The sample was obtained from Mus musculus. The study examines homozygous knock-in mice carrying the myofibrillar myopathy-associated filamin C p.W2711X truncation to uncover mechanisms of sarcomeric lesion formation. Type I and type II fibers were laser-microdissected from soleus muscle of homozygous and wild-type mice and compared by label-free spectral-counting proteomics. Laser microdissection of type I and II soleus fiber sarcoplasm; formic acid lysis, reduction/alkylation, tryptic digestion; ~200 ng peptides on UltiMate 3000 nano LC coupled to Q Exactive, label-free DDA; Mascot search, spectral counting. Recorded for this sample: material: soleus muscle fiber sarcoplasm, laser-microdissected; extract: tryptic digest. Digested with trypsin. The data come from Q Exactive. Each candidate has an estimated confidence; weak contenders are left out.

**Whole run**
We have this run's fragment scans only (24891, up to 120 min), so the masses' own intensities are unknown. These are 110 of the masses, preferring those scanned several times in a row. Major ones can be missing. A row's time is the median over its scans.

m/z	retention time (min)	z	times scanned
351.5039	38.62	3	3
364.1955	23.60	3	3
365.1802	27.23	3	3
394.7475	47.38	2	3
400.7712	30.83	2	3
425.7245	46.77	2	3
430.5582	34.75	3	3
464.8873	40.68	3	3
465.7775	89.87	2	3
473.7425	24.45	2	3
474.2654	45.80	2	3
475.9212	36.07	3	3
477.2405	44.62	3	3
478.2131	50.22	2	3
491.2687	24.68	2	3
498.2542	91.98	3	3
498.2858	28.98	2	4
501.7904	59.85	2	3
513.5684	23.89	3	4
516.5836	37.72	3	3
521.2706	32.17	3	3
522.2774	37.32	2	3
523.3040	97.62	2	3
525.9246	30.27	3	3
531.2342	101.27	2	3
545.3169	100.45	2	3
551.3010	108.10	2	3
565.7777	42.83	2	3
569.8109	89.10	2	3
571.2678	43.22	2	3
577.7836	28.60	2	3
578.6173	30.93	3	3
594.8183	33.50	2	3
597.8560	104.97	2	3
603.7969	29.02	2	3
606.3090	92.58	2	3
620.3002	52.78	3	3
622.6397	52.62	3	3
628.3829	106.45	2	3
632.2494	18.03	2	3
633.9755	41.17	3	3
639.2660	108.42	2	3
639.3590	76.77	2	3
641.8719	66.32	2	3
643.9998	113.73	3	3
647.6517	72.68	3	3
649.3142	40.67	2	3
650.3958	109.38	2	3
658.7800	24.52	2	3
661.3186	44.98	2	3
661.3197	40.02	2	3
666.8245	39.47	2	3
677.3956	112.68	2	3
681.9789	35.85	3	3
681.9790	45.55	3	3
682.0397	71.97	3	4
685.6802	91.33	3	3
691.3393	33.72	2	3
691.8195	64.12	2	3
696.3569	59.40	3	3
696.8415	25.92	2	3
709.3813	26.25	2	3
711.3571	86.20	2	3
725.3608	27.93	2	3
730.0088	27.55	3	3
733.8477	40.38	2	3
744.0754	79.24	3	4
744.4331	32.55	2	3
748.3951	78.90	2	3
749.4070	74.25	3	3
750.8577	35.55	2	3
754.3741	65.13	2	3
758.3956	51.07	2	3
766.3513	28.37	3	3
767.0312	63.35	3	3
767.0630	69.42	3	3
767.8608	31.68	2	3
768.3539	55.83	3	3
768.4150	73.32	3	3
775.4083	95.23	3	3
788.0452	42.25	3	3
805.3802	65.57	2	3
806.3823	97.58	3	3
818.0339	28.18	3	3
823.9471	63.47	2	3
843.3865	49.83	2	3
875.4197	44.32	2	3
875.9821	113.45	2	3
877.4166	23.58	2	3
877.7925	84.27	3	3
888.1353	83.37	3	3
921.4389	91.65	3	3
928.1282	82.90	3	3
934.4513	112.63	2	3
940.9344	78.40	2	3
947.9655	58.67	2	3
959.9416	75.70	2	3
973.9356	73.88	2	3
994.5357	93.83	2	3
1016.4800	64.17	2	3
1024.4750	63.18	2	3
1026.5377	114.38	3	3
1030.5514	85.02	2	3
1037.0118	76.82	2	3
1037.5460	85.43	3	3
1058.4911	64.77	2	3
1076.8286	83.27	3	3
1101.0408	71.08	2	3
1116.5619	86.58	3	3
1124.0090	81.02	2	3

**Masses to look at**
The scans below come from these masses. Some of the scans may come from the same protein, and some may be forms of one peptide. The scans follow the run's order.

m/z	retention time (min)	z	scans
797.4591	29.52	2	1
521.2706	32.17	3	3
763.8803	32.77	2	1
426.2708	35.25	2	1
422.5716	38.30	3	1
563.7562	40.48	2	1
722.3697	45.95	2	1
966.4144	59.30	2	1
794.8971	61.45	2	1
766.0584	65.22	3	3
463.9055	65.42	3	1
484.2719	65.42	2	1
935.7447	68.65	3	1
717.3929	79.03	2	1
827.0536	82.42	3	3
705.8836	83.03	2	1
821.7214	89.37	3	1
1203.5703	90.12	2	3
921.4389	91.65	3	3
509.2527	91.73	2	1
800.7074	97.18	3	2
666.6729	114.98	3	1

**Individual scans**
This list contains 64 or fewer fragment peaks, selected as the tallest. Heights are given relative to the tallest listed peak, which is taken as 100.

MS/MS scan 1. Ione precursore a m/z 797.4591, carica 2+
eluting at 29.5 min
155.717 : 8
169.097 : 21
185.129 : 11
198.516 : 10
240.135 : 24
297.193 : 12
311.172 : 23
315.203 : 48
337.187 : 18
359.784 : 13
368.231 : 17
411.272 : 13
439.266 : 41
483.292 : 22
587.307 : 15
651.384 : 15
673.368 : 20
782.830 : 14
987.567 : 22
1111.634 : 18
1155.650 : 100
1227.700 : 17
Match: KPAAAPAPAPAPAPAPAK
Certainty: fairly confident, 90%
Annotated peaks:
  169.097 int(PA)
  240.135 int(PAA)
  297.193 b(3)
  311.172 int(PAAA)
  315.203 y(3)
  337.187 int(APAP)
  368.231 b(4)
  411.272 a(5)
  439.266 b(5)
  483.292 y(5)
  651.384 y(7)
  987.567 y(11)
  1111.634 b(13)
  1155.650 y(13)

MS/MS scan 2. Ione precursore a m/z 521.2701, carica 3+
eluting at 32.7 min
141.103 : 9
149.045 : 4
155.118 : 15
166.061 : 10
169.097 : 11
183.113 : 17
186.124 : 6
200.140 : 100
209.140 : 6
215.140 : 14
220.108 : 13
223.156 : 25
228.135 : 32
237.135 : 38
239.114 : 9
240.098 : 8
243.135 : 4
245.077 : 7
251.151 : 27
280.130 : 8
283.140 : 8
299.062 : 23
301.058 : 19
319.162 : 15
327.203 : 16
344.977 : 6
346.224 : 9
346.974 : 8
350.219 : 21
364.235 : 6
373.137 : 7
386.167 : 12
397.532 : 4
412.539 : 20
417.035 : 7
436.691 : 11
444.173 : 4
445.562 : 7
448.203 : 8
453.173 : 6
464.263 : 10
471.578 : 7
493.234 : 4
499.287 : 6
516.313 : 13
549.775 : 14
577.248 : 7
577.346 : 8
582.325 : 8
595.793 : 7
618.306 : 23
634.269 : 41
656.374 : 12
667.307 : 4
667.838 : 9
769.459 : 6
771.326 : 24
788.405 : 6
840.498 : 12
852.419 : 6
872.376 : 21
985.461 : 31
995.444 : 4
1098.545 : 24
Match: NLVHIITHGEEK(+57.02)D
Certainty: tentative, 45%
Other candidates: NLVHIITHGEEKD(+57.02) - doubtful, 30%; none of these - doubtful, 25%
Annotated peaks, taking the likeliest candidate:
  200.140 a(2)
  209.140 int(VH-CO)
  215.140 int(IT)
  223.156 int(HI-CO)
  228.135 b(2)
  237.135 int(VH)
  239.114 int(TH)
  251.151 int(HI)
  319.162 y(2)
  327.203 b(3)
  350.219 int(LVH)
  364.235 int(HII)
  386.167 y(6)²⁺
  412.539 y(10)³⁺
  436.691 y(7)²⁺
  445.562 y(11)³⁺
  448.203 y(3)
  453.173 int(HGEE)
  464.263 b(4)
  493.234 y(8)²⁺
  549.775 y(9)²⁺
  577.248 y(4)
  577.346 b(5)
  618.306 y(10)²⁺
  634.269 y(5)
  667.838 y(11)²⁺
  771.326 y(6)
  872.376 y(7)
  985.461 y(8)
  1098.545 y(9)

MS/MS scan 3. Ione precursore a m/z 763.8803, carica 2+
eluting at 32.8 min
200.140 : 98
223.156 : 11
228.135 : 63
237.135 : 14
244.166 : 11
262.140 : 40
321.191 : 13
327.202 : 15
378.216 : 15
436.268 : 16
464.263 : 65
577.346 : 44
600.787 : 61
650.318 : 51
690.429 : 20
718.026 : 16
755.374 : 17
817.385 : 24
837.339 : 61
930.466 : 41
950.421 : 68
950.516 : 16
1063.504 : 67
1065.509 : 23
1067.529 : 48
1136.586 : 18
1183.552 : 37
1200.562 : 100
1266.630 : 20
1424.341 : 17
Match: NLVHIITHGEEKD, carrying a sodium ion in place of a proton (+21.982 Da) at an undetermined site
Certainty: fairly confident, 90%
Annotated peaks:
  200.140 a(2)
  228.135 b(2)
  237.135 int(VH)
  262.140 y(2)
  327.202 b(3)
  436.268 a(4)
  464.263 b(4)
  577.346 b(5)
  600.787 y(10)²⁺
  650.318 y(11)²⁺
  690.429 b(6)
  755.374 p-NH3²⁺
  837.339 y(7)
  950.421 y(8)
  1063.504 y(9)
  1136.586 b(10)
  1200.562 y(10)

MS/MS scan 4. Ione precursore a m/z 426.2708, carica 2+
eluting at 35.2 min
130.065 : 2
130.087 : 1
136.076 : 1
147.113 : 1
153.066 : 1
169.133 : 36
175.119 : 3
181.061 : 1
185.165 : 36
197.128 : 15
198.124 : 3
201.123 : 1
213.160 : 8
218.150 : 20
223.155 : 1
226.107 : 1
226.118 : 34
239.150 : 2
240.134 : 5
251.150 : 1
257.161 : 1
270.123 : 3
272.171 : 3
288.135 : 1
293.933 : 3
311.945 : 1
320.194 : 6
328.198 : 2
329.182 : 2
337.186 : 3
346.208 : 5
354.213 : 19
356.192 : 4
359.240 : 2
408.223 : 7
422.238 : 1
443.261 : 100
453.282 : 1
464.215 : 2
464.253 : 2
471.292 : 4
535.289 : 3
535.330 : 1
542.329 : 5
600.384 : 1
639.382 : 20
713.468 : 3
Match: VLPVPQKA
Certainty: confident, 99%
Annotated peaks:
  169.133 int(PV-CO)
  185.165 a(2)
  197.128 int(PV)
  198.124 int(PQ-CO)
  201.123 y(2)-NH3
  213.160 b(2)
  218.150 y(2)
  226.118 int(PQ)
  257.161 int(QK)
  320.194 y(6)²⁺
  328.198 y(3)-H2O
  329.182 y(3)-NH3
  346.208 y(3)
  354.213 int(PQK)
  422.238 int(PVPQ)
  443.261 y(4)
  453.282 int(VPQK)
  542.329 y(5)
  639.382 y(6)

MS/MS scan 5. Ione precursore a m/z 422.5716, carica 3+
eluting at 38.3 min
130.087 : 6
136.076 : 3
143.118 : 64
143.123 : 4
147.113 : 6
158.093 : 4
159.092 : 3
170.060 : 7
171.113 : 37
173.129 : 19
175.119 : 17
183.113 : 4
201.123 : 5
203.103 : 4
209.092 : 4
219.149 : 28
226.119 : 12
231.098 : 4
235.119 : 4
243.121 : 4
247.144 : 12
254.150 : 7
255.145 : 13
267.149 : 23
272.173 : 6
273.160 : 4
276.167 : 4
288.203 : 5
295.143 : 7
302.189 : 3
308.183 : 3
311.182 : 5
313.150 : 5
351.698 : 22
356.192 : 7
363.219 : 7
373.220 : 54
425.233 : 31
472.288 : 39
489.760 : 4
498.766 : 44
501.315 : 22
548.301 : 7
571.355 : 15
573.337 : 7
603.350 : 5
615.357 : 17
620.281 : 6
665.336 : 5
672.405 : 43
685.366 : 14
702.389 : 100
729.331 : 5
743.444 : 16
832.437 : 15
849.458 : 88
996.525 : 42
Match: VAVFFSNKPTR
Certainty: confident, 99%
Annotated peaks:
  143.118 a(2)
  158.093 y(1)-NH3
  171.113 b(2)
  175.119 y(1)
  219.149 int(VF-CO)
  247.144 int(VF)
  267.149 int(FF-CO)
  276.167 y(2)
  295.143 int(FF)
  308.183 y(5)²⁺
  351.698 y(6)²⁺
  356.192 y(3)-NH3
  373.220 y(3)
  425.233 y(7)²⁺
  489.760 y(8)-H2O²⁺
  498.766 y(8)²⁺
  501.315 y(4)
  548.301 y(9)²⁺
  615.357 y(5)
  685.366 y(6)-NH3
  702.389 y(6)
  832.437 y(7)-NH3
  849.458 y(7)
  996.525 y(8)

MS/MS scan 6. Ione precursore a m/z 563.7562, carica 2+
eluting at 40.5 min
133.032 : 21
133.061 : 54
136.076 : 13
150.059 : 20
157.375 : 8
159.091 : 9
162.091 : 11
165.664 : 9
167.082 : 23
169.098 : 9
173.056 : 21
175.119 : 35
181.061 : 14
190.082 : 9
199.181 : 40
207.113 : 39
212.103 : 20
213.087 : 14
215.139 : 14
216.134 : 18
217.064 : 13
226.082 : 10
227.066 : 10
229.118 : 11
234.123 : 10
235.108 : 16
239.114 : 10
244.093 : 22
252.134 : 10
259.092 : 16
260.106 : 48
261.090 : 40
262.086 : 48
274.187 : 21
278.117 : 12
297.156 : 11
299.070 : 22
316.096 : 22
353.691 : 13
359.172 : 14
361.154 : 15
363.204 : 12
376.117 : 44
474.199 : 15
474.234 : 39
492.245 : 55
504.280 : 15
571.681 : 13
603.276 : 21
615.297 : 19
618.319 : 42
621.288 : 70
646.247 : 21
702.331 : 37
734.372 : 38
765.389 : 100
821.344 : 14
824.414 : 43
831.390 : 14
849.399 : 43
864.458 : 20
Match: FSKEEIDQM
Certainty: confident, 99%
Annotated peaks:
  150.059 y(1)
  207.113 a(2)
  235.108 b(2)
  260.106 y(2)-H2O
  261.090 y(2)-NH3
  278.117 y(2)
  359.172 b(6)-NH3²⁺
  363.204 b(3)
  376.117 y(3)-NH3
  474.234 b(4)-H2O
  492.245 b(4)
  603.276 b(5)-H2O
  621.288 b(5)
  734.372 b(6)
  831.390 b(7)-H2O
  849.399 b(7)

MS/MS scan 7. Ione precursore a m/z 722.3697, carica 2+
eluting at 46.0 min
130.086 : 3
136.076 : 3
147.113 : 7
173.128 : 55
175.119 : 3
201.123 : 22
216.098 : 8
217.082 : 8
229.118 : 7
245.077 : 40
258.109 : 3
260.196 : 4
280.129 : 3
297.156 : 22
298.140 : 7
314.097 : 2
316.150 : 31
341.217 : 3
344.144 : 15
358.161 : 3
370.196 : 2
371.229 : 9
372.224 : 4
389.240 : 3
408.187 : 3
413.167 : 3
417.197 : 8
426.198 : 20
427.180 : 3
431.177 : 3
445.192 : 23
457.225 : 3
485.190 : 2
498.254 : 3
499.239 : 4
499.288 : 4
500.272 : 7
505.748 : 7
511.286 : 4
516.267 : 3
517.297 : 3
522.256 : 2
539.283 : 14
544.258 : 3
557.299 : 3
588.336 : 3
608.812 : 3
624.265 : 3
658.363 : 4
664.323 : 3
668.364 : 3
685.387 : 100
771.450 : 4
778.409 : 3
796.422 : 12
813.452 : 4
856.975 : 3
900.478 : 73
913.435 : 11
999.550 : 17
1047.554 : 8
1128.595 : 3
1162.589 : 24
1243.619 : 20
Match: SLDEVSQPAQELK
Certainty: confident, 99%
Annotated peaks:
  130.086 y(1)-NH3
  147.113 y(1)
  173.128 a(2)
  201.123 b(2)
  216.098 int(SQ)
  217.082 int(DE-CO)
  229.118 int(LD)
  245.077 int(DE)
  258.109 int(QE)
  260.196 y(2)
  297.156 int(QPA)
  298.140 b(3)-H2O
  316.150 b(3)
  344.144 int(DEV)
  358.161 int(LDE)
  371.229 y(3)-H2O
  389.240 y(3)
  417.197 a(4)
  426.198 int(PAQE)
  427.180 b(4)-H2O
  431.177 int(DEVS)
  445.192 b(4)
  499.288 y(4)-H2O
  500.272 y(9)²⁺
  516.267 a(5)
  517.297 y(4)
  539.283 int(PAQEL)
  544.258 b(5)
  588.336 y(5)
  668.364 y(6)-NH3
  685.387 y(6)
  796.422 y(7)-NH3
  813.452 y(7)
  900.478 y(8)
  999.550 y(9)
  1128.595 y(10)
  1243.619 y(11)

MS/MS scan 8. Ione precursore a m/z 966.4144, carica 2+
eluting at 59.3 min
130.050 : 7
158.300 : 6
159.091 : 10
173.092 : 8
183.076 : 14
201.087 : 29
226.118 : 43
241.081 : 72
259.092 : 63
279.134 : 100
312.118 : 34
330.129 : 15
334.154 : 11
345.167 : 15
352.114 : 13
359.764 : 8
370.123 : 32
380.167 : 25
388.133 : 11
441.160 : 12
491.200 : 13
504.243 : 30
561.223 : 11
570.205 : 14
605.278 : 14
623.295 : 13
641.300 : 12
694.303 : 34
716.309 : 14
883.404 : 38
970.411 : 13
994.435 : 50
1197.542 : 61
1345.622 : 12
Match: EAEEEFWQNQHPQPY
Certainty: confident, 99%
Annotated peaks:
  159.091 W immonium
  173.092 a(2)
  183.076 b(2)-H2O
  201.087 b(2)
  226.118 int(PQ)
  241.081 int(EE-H2O)
  259.092 int(EE)
  279.134 y(2)
  312.118 b(3)-H2O
  330.129 b(3)
  334.154 int(FW)
  370.123 int(EEE-H2O)
  380.167 int(NQH)
  388.133 int(EEE)
  441.160 b(4)-H2O
  504.243 y(4)
  570.205 b(5)-H2O
  641.300 y(5)
  883.404 y(7)
  994.435 y(8)-NH3
  1197.542 y(9)

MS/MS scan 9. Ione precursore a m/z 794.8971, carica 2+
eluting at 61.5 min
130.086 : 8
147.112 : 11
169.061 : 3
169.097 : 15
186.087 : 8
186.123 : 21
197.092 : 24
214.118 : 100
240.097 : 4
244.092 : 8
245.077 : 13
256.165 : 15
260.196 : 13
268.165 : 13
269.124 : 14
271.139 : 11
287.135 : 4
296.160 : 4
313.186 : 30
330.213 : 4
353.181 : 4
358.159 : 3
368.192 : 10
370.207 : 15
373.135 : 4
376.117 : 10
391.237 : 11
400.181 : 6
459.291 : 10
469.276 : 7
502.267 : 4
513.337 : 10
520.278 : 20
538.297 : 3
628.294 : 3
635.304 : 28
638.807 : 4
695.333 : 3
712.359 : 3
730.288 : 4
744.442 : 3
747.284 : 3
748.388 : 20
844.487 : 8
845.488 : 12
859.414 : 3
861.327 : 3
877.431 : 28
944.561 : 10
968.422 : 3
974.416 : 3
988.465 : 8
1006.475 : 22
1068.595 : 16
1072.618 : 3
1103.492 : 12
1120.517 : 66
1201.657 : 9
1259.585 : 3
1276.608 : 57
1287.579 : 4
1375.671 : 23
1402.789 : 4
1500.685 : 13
Match: VNVK(+27.99)NEEIDEMIK
Certainty: fairly confident, 90%
Annotated peaks:
  130.086 y(1)-NH3
  147.112 y(1)
  186.123 a(2)
  197.092 b(2)-NH3
  214.118 b(2)
  244.092 int(NE)
  245.077 int(DE)
  256.165 int(VK(+27.99))
  260.196 y(2)
  271.139 int(K(+27.99)N)
  296.160 b(3)-NH3
  313.186 b(3)
  358.159 int(EID)
  370.207 int(NVK(+27.99))
  373.135 int(NEE)
  376.117 int(DEM)
  391.237 y(3)
  400.181 int(K(+27.99)NE)
  469.276 b(4)
  502.267 y(4)-H2O
  520.278 y(4)
  635.304 y(5)
  638.807 y(10)²⁺
  695.333 b(6)-NH3
  712.359 b(6)
  748.388 y(6)
  859.414 y(7)-H2O
  877.431 y(7)
  988.465 y(8)-H2O
  1006.475 y(8)
  1103.492 y(9)-NH3
  1120.517 y(9)
  1259.585 y(10)-NH3
  1276.608 y(10)
  1375.671 y(11)

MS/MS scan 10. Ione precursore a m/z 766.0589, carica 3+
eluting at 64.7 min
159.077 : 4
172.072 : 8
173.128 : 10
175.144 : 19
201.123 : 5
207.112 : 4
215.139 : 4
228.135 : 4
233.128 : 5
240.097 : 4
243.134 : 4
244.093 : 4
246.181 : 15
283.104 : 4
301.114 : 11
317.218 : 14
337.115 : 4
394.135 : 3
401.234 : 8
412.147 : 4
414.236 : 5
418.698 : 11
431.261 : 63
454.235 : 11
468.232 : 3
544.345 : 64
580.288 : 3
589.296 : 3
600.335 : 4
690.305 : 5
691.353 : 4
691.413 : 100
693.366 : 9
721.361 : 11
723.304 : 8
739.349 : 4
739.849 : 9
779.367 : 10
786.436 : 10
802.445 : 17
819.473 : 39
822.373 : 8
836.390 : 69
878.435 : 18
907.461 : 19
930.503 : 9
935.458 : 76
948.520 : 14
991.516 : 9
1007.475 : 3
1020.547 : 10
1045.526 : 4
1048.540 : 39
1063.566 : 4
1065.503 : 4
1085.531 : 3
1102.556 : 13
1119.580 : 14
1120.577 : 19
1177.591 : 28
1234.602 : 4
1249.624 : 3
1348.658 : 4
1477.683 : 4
Match: not identified

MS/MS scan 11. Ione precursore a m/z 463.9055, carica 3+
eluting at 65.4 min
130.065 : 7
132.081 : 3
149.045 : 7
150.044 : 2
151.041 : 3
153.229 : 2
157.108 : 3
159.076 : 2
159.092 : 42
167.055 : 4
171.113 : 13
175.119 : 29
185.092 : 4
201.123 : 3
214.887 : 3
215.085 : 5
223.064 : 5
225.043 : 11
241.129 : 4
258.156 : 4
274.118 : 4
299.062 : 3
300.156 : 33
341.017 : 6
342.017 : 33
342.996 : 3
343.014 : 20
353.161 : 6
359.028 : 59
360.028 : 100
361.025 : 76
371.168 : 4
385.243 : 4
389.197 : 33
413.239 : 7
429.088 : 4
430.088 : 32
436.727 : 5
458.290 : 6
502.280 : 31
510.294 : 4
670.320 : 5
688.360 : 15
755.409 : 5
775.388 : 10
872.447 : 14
Match: no peptide assigned

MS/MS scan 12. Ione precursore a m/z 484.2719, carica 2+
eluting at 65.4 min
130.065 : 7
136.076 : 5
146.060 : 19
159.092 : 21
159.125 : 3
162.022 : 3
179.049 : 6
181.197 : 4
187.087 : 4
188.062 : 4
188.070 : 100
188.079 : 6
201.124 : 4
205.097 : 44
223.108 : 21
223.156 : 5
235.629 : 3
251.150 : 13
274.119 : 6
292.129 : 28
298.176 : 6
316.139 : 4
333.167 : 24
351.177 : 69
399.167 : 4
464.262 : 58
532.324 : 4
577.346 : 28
Match: NVHIIVSW
Certainty: confident, 99%
Annotated peaks:
  159.092 W immonium
  187.087 y(1)-H2O
  205.097 y(1)
  223.156 int(HI-CO)
  251.150 int(HI)
  274.119 y(2)-H2O
  292.129 y(2)
  333.167 b(3)-H2O
  351.177 b(3)
  464.262 b(4)
  577.346 b(5)

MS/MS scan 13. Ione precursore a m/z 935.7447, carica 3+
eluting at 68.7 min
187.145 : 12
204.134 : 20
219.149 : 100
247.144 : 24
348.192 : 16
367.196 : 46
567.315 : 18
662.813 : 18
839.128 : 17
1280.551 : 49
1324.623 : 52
Match: FVTLDEDSHC(+57.02)YNPDDETSLSLYGK
Certainty: fairly confident, 90%
Annotated peaks:
  204.134 y(2)
  219.149 a(2)
  247.144 b(2)
  348.192 b(3)
  367.196 y(3)
  567.315 y(5)
  662.813 y(12)²⁺
  1324.623 y(12)

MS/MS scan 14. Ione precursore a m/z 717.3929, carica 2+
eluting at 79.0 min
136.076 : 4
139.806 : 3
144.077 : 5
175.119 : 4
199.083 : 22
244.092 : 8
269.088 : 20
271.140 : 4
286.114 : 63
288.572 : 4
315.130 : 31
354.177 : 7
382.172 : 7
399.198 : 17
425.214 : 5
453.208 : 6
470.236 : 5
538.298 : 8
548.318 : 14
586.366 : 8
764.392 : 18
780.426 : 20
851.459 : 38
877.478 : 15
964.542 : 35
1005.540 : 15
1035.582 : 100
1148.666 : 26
Match: (+57.02)-NNIALALEVTYR
Certainty: tentative, 40%
Other candidates: none of these - tentative, 60%
Annotated peaks:
  136.076 Y immonium
  144.077 a(1)
  175.119 y(1)
  269.088 b(2)-NH3
  286.114 b(2)
  382.172 b(3)-NH3
  399.198 b(3)
  453.208 b(4)-NH3
  470.236 b(4)
  538.298 y(4)
  780.426 y(6)
  851.459 y(7)
  964.542 y(8)
  1035.582 y(9)
  1148.666 y(10)

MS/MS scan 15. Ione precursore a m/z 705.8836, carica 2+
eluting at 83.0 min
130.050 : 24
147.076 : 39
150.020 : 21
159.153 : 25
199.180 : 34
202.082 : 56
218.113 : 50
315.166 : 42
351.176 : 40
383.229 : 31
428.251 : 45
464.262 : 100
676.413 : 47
Match: NVHIIVSWMIAQ
Certainty: fairly confident, 90%
Annotated peaks:
  130.050 y(1)-NH3
  147.076 y(1)
  218.113 y(2)
  351.176 b(3)
  464.262 b(4)
  676.413 b(6)

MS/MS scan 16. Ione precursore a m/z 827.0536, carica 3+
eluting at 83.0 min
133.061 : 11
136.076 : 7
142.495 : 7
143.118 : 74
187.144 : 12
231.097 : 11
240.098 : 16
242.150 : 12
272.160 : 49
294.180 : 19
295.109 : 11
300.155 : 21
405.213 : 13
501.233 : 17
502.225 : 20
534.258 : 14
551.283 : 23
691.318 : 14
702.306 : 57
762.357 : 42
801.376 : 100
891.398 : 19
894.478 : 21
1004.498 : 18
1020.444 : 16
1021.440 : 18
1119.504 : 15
Match: (+57.02)-IEGGSSNVFSM(+15.99)FEQTQIQEFK
Certainty: tentative, 40%
Other candidates: none of these - tentative, 60%
Annotated peaks:
  143.118 a(1)
  242.150 int(QI)
  272.160 a(2)
  294.180 y(2)
  295.109 int(M(+15.99)F)
  300.155 b(2)
  405.213 y(3)-H2O
  501.233 b(5)
  534.258 y(4)-NH3
  551.283 y(4)
  702.306 b(7)
  801.376 b(8)
  1004.498 y(8)-NH3

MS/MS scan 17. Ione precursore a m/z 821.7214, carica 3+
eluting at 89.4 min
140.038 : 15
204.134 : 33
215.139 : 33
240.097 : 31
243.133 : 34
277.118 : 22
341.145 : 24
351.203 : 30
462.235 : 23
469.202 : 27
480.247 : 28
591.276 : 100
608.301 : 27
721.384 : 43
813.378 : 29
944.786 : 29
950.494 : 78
Match: not identified

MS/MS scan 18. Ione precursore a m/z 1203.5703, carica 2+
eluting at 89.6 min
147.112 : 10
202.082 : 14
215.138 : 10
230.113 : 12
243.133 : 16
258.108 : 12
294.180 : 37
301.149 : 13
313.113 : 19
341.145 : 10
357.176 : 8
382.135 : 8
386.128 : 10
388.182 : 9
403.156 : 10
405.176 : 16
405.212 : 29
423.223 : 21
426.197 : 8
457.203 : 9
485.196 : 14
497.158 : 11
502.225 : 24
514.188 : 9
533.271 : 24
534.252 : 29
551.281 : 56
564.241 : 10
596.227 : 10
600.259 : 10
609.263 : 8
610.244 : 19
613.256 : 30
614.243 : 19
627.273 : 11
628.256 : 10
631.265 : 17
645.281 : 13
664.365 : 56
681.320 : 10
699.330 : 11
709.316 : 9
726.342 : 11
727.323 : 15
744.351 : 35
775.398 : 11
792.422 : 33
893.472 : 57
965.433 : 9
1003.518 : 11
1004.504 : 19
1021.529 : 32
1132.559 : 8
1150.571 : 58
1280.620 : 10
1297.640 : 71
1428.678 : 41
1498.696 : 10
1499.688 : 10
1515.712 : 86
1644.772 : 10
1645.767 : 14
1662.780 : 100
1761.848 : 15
Match: IEGGSSNVFSMFEQTQIQEFK
Certainty: confident, 99%
Annotated peaks:
  147.112 y(1)
  202.082 int(SN)
  215.138 a(2)
  230.113 int(QT)
  243.133 b(2)
  258.108 int(EQ)
  294.180 y(2)
  301.149 int(SNV)
  357.176 b(4)
  388.182 int(SSNV)
  405.176 int(FEQ)
  405.212 y(3)-H2O
  423.223 y(3)
  426.197 b(5)-H2O
  533.271 y(4)-H2O
  534.252 y(4)-NH3
  551.281 y(4)
  627.273 b(7)-H2O
  628.256 b(7)-NH3
  645.281 b(7)
  664.365 y(5)
  726.342 b(8)-H2O
  727.323 b(8)-NH3
  744.351 b(8)
  775.398 y(6)-NH3
  792.422 y(6)
  893.472 y(7)
  1003.518 y(8)-H2O
  1004.504 y(8)-NH3
  1021.529 y(8)
  1132.559 y(9)-H2O
  1150.571 y(9)
  1280.620 y(10)-NH3
  1297.640 y(10)
  1428.678 y(11)
  1498.696 y(12)-NH3
  1499.688 y(12)-NH3 13C
  1515.712 y(12)
  1644.772 y(13)-H2O
  1645.767 y(13)-NH3
  1662.780 y(13)
  1761.848 y(14)

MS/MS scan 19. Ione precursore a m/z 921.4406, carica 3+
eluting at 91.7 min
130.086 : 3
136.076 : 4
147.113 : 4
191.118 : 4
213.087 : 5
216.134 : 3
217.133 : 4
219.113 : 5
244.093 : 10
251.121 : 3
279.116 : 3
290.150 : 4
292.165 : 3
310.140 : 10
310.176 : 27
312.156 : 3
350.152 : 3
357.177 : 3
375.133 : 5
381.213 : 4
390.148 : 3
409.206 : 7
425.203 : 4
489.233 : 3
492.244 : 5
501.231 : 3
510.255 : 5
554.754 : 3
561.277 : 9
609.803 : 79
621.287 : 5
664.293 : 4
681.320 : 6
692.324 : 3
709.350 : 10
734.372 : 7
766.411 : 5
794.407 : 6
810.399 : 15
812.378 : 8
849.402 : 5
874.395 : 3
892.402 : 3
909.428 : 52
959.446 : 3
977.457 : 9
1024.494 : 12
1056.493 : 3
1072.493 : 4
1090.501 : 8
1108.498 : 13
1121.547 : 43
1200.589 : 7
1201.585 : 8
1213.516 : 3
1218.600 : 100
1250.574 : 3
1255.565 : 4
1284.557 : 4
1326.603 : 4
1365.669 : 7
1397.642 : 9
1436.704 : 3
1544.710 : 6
Relative to scan 6, the neutral mass is about 1635.80 Da heavier. Shared peaks include scan 6's b(4), b(5), b(6) and b(7).
Match: FSKEEIDQMFAAFPPDVTGNLDYK
Certainty: confident, 99%
Annotated peaks:
  130.086 y(1)-NH3
  136.076 Y immonium
  147.113 y(1)
  191.118 int(FA-CO)
  213.087 int(PD)
  216.134 int(SK)
  219.113 int(FA)
  244.093 int(DQ)
  251.121 int(MF-CO)
  279.116 int(MF)
  290.150 int(FAA)
  292.165 y(2)-H2O
  310.140 int(PPD)
  310.176 y(2)
  312.156 int(PDV)
  350.152 int(MFA)
  357.177 int(IDQ)
  375.133 int(DQM)
  409.206 int(PPDV)
  425.203 y(3)
  489.233 b(8)²⁺
  492.244 b(4)
  510.255 int(PPDVT)
  554.754 b(9)²⁺
  561.277 y(10)²⁺
  609.803 y(11)²⁺
  621.287 b(5)
  692.324 y(6)-NH3
  709.350 y(6)
  734.372 b(6)
  810.399 y(7)
  812.378 b(14)-H2O²⁺
  849.402 b(7)
  959.446 b(8)-H2O
  977.457 b(8)
  1024.494 y(9)
  1108.498 b(9)
  1121.547 y(10)
  1200.589 y(11)-H2O
  1201.585 y(11)-H2O 13C
  1218.600 y(11)
  1255.565 b(10)
  1326.603 b(11)
  1365.669 y(12)
  1397.642 b(12)
  1436.704 y(13)
  1544.710 b(13)

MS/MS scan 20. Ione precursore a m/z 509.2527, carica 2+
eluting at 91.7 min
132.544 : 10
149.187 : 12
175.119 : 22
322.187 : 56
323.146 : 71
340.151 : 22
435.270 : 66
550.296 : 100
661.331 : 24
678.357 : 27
Match: (-17.03)-QDLQDLFR
Certainty: confident, 99%
Annotated peaks:
  175.119 y(1)
  322.187 y(2)
  340.151 b(3)
  435.270 y(3)
  550.296 y(4)
  661.331 y(5)-NH3
  678.357 y(5)

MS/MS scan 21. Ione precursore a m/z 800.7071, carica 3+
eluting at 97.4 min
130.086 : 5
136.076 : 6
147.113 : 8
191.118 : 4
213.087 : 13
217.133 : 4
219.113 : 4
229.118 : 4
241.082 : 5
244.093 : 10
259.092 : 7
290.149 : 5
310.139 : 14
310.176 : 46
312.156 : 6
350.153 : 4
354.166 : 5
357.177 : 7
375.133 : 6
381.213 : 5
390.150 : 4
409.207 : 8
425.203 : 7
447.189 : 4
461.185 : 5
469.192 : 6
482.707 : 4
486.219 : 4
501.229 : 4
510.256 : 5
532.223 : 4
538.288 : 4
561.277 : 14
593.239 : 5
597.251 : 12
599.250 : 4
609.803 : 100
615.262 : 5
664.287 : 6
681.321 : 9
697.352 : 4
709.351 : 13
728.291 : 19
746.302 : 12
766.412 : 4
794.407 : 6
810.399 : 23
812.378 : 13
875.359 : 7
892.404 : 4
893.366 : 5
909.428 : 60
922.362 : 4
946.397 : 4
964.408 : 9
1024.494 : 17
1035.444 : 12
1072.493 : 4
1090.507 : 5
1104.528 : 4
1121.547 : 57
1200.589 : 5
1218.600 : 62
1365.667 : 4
Against scan 19, the neutral mass is about 362.20 Da lighter. The peaks in common include that scan's y(6), y(7), y(9), y(10), y(10)²⁺, y(11), y(11)²⁺ and y(12). Moved by the same mass: that scan's b(5) to 259.092 (b(2) here), b(8) to 615.262 (b(5) here), b(9) to 746.302 (b(6) here), b(10) to 893.366 (b(7) here), b(11) to 964.408 (b(8) here).
Match: EEIDQMFAAFPPDVTGNLDYK
Certainty: confident, 99%
Annotated peaks:
  130.086 y(1)-NH3
  136.076 Y immonium
  147.113 y(1)
  191.118 int(FA-CO)
  213.087 int(PD)
  219.113 int(FA)
  229.118 int(ID)
  241.082 b(2)-H2O
  244.093 int(DQ)
  259.092 b(2)
  290.149 int(FAA)
  310.139 int(PPD)
  310.176 y(2)
  312.156 int(PDV)
  350.153 int(MFA)
  354.166 b(3)-H2O
  357.177 int(IDQ)
  375.133 int(DQM)
  409.207 int(PPDV)
  425.203 y(3)
  469.192 b(4)-H2O
  486.219 int(EIDQ)
  510.256 int(PPDVT)
  538.288 y(4)
  561.277 y(10)²⁺
  597.251 b(5)-H2O
  609.803 y(11)²⁺
  615.262 b(5)
  709.351 y(6)
  728.291 b(6)-H2O
  746.302 b(6)
  810.399 y(7)
  875.359 b(7)-H2O
  893.366 b(7)
  946.397 b(8)-H2O
  964.408 b(8)
  1024.494 y(9)
  1035.444 b(9)
  1104.528 y(10)-NH3
  1121.547 y(10)
  1200.589 y(11)-H2O
  1218.600 y(11)
  1365.667 y(12)

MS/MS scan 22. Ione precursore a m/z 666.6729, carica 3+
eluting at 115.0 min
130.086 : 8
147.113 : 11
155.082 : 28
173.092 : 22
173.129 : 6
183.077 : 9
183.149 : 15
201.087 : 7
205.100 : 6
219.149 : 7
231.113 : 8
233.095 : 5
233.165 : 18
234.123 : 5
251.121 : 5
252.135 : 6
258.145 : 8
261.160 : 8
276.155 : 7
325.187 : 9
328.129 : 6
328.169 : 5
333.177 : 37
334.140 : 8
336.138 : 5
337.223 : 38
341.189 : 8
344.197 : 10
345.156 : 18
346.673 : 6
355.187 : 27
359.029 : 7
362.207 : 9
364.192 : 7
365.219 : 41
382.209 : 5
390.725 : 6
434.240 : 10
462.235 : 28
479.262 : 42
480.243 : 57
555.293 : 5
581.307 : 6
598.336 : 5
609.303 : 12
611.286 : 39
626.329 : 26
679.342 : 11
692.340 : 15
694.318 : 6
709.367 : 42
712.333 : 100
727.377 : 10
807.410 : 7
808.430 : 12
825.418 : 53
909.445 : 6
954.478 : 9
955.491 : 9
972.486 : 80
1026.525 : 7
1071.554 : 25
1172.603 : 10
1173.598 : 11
Match: EAPGPINFTVFLTMFGEK
Certainty: confident, 99%
Annotated peaks:
  130.086 y(1)-NH3
  147.113 y(1)
  155.082 int(PG)
  173.092 a(2)
  183.077 b(2)-H2O
  201.087 b(2)
  205.100 int(TM-CO)
  233.095 int(TM)
  233.165 int(FL-CO)
  252.135 int(PGP)
  258.145 y(2)-H2O
  261.160 int(FL)
  276.155 y(2)
  325.187 int(PIN)
  333.177 y(3)
  334.140 int(FGE)
  336.138 int(MFG)
  344.197 int(FLT-H2O)
  362.207 int(FLT)
  365.219 int(PGPI)
  382.209 int(GPIN)
  462.235 y(4)-H2O
  479.262 int(PGPIN)
  480.243 y(4)
  611.286 y(5)
  626.329 int(PGPINF)
  679.342 b(7)
  694.318 y(6)-H2O
  712.333 y(6)
  807.410 y(7)-H2O
  825.418 y(7)
  909.445 b(9)-H2O
  954.478 y(8)-H2O
  972.486 y(8)
  1026.525 b(10)
  1071.554 y(9)
  1172.603 y(10)
  1173.598 b(11)

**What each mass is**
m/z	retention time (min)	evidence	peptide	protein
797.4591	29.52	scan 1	KPAAAPAPAPAPAPAPAK	Myl1
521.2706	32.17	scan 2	NLVHIITHGEEK(+57.02)D (only a guess)	Myl2, if the peptide is right
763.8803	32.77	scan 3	NLVHIITHGEEKD, carrying a sodium ion in place of a proton (+21.982 Da) at an undetermined site	Myl2
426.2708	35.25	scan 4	VLPVPQKA	CSN2 of Bos taurus, a contaminant
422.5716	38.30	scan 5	VAVFFSNKPTR	Col6a3
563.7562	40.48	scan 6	FSKEEIDQM	Myl2
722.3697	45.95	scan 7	SLDEVSQPAQELK	Col6a3
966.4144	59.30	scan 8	EAEEEFWQNQHPQPY	Ndufb9
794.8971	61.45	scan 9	VNVK(+27.99)NEEIDEMIK	Myl2
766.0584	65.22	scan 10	no label	-
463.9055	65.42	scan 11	no label	-
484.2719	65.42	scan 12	NVHIIVSW	Slc25a4
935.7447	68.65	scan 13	FVTLDEDSHC(+57.02)YNPDDETSLSLYGK	Cpt1b
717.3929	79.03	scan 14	(+57.02)-NNIALALEVTYR (only a guess)	Atp5pb, if the peptide is right
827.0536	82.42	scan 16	(+57.02)-IEGGSSNVFSM(+15.99)FEQTQIQEFK (only a guess)	Myl2, if the peptide is right
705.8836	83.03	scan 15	NVHIIVSWMIAQ	Slc25a4
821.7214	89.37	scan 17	no label	-
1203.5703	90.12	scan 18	IEGGSSNVFSMFEQTQIQEFK	Myl2
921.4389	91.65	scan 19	FSKEEIDQMFAAFPPDVTGNLDYK	Myl2
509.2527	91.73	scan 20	(-17.03)-QDLQDLFR	Cpt1b
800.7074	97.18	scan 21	EEIDQMFAAFPPDVTGNLDYK	Myl2
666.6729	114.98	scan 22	EAPGPINFTVFLTMFGEK	Myl2 (or a close relative)

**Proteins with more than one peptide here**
- Scans 3, 6, 9, 18, 19, 21 and 22: 7 peptides of Myosin regulatory light chain 2, ventricular/cardiac muscle isoform (Myl2, P51667). These scans cover residues 10-30, 59-89 and 130-166 of its 166 residues. 1 of the peptides could also come from a close relative. Scans 2 and 16 may belong here too.
- Scans 5 and 7: 2 peptides of Collagen alpha-3(VI) chain (Col6a3, E9PWQ3). These scans cover residues 560-572 and 2508-2518 of its 3284 residues.
- Scans 12 and 15: 2 peptides of ADP/ATP translocase 1 (Slc25a4, P48962). These scans cover residues 207-218 of its 298 residues.
- Scans 13 and 20: 2 peptides of Carnitine O-palmitoyltransferase 1, muscle isoform (Cpt1b, Q924X2). These scans cover residues 418-441 and 627-634 of its 772 residues.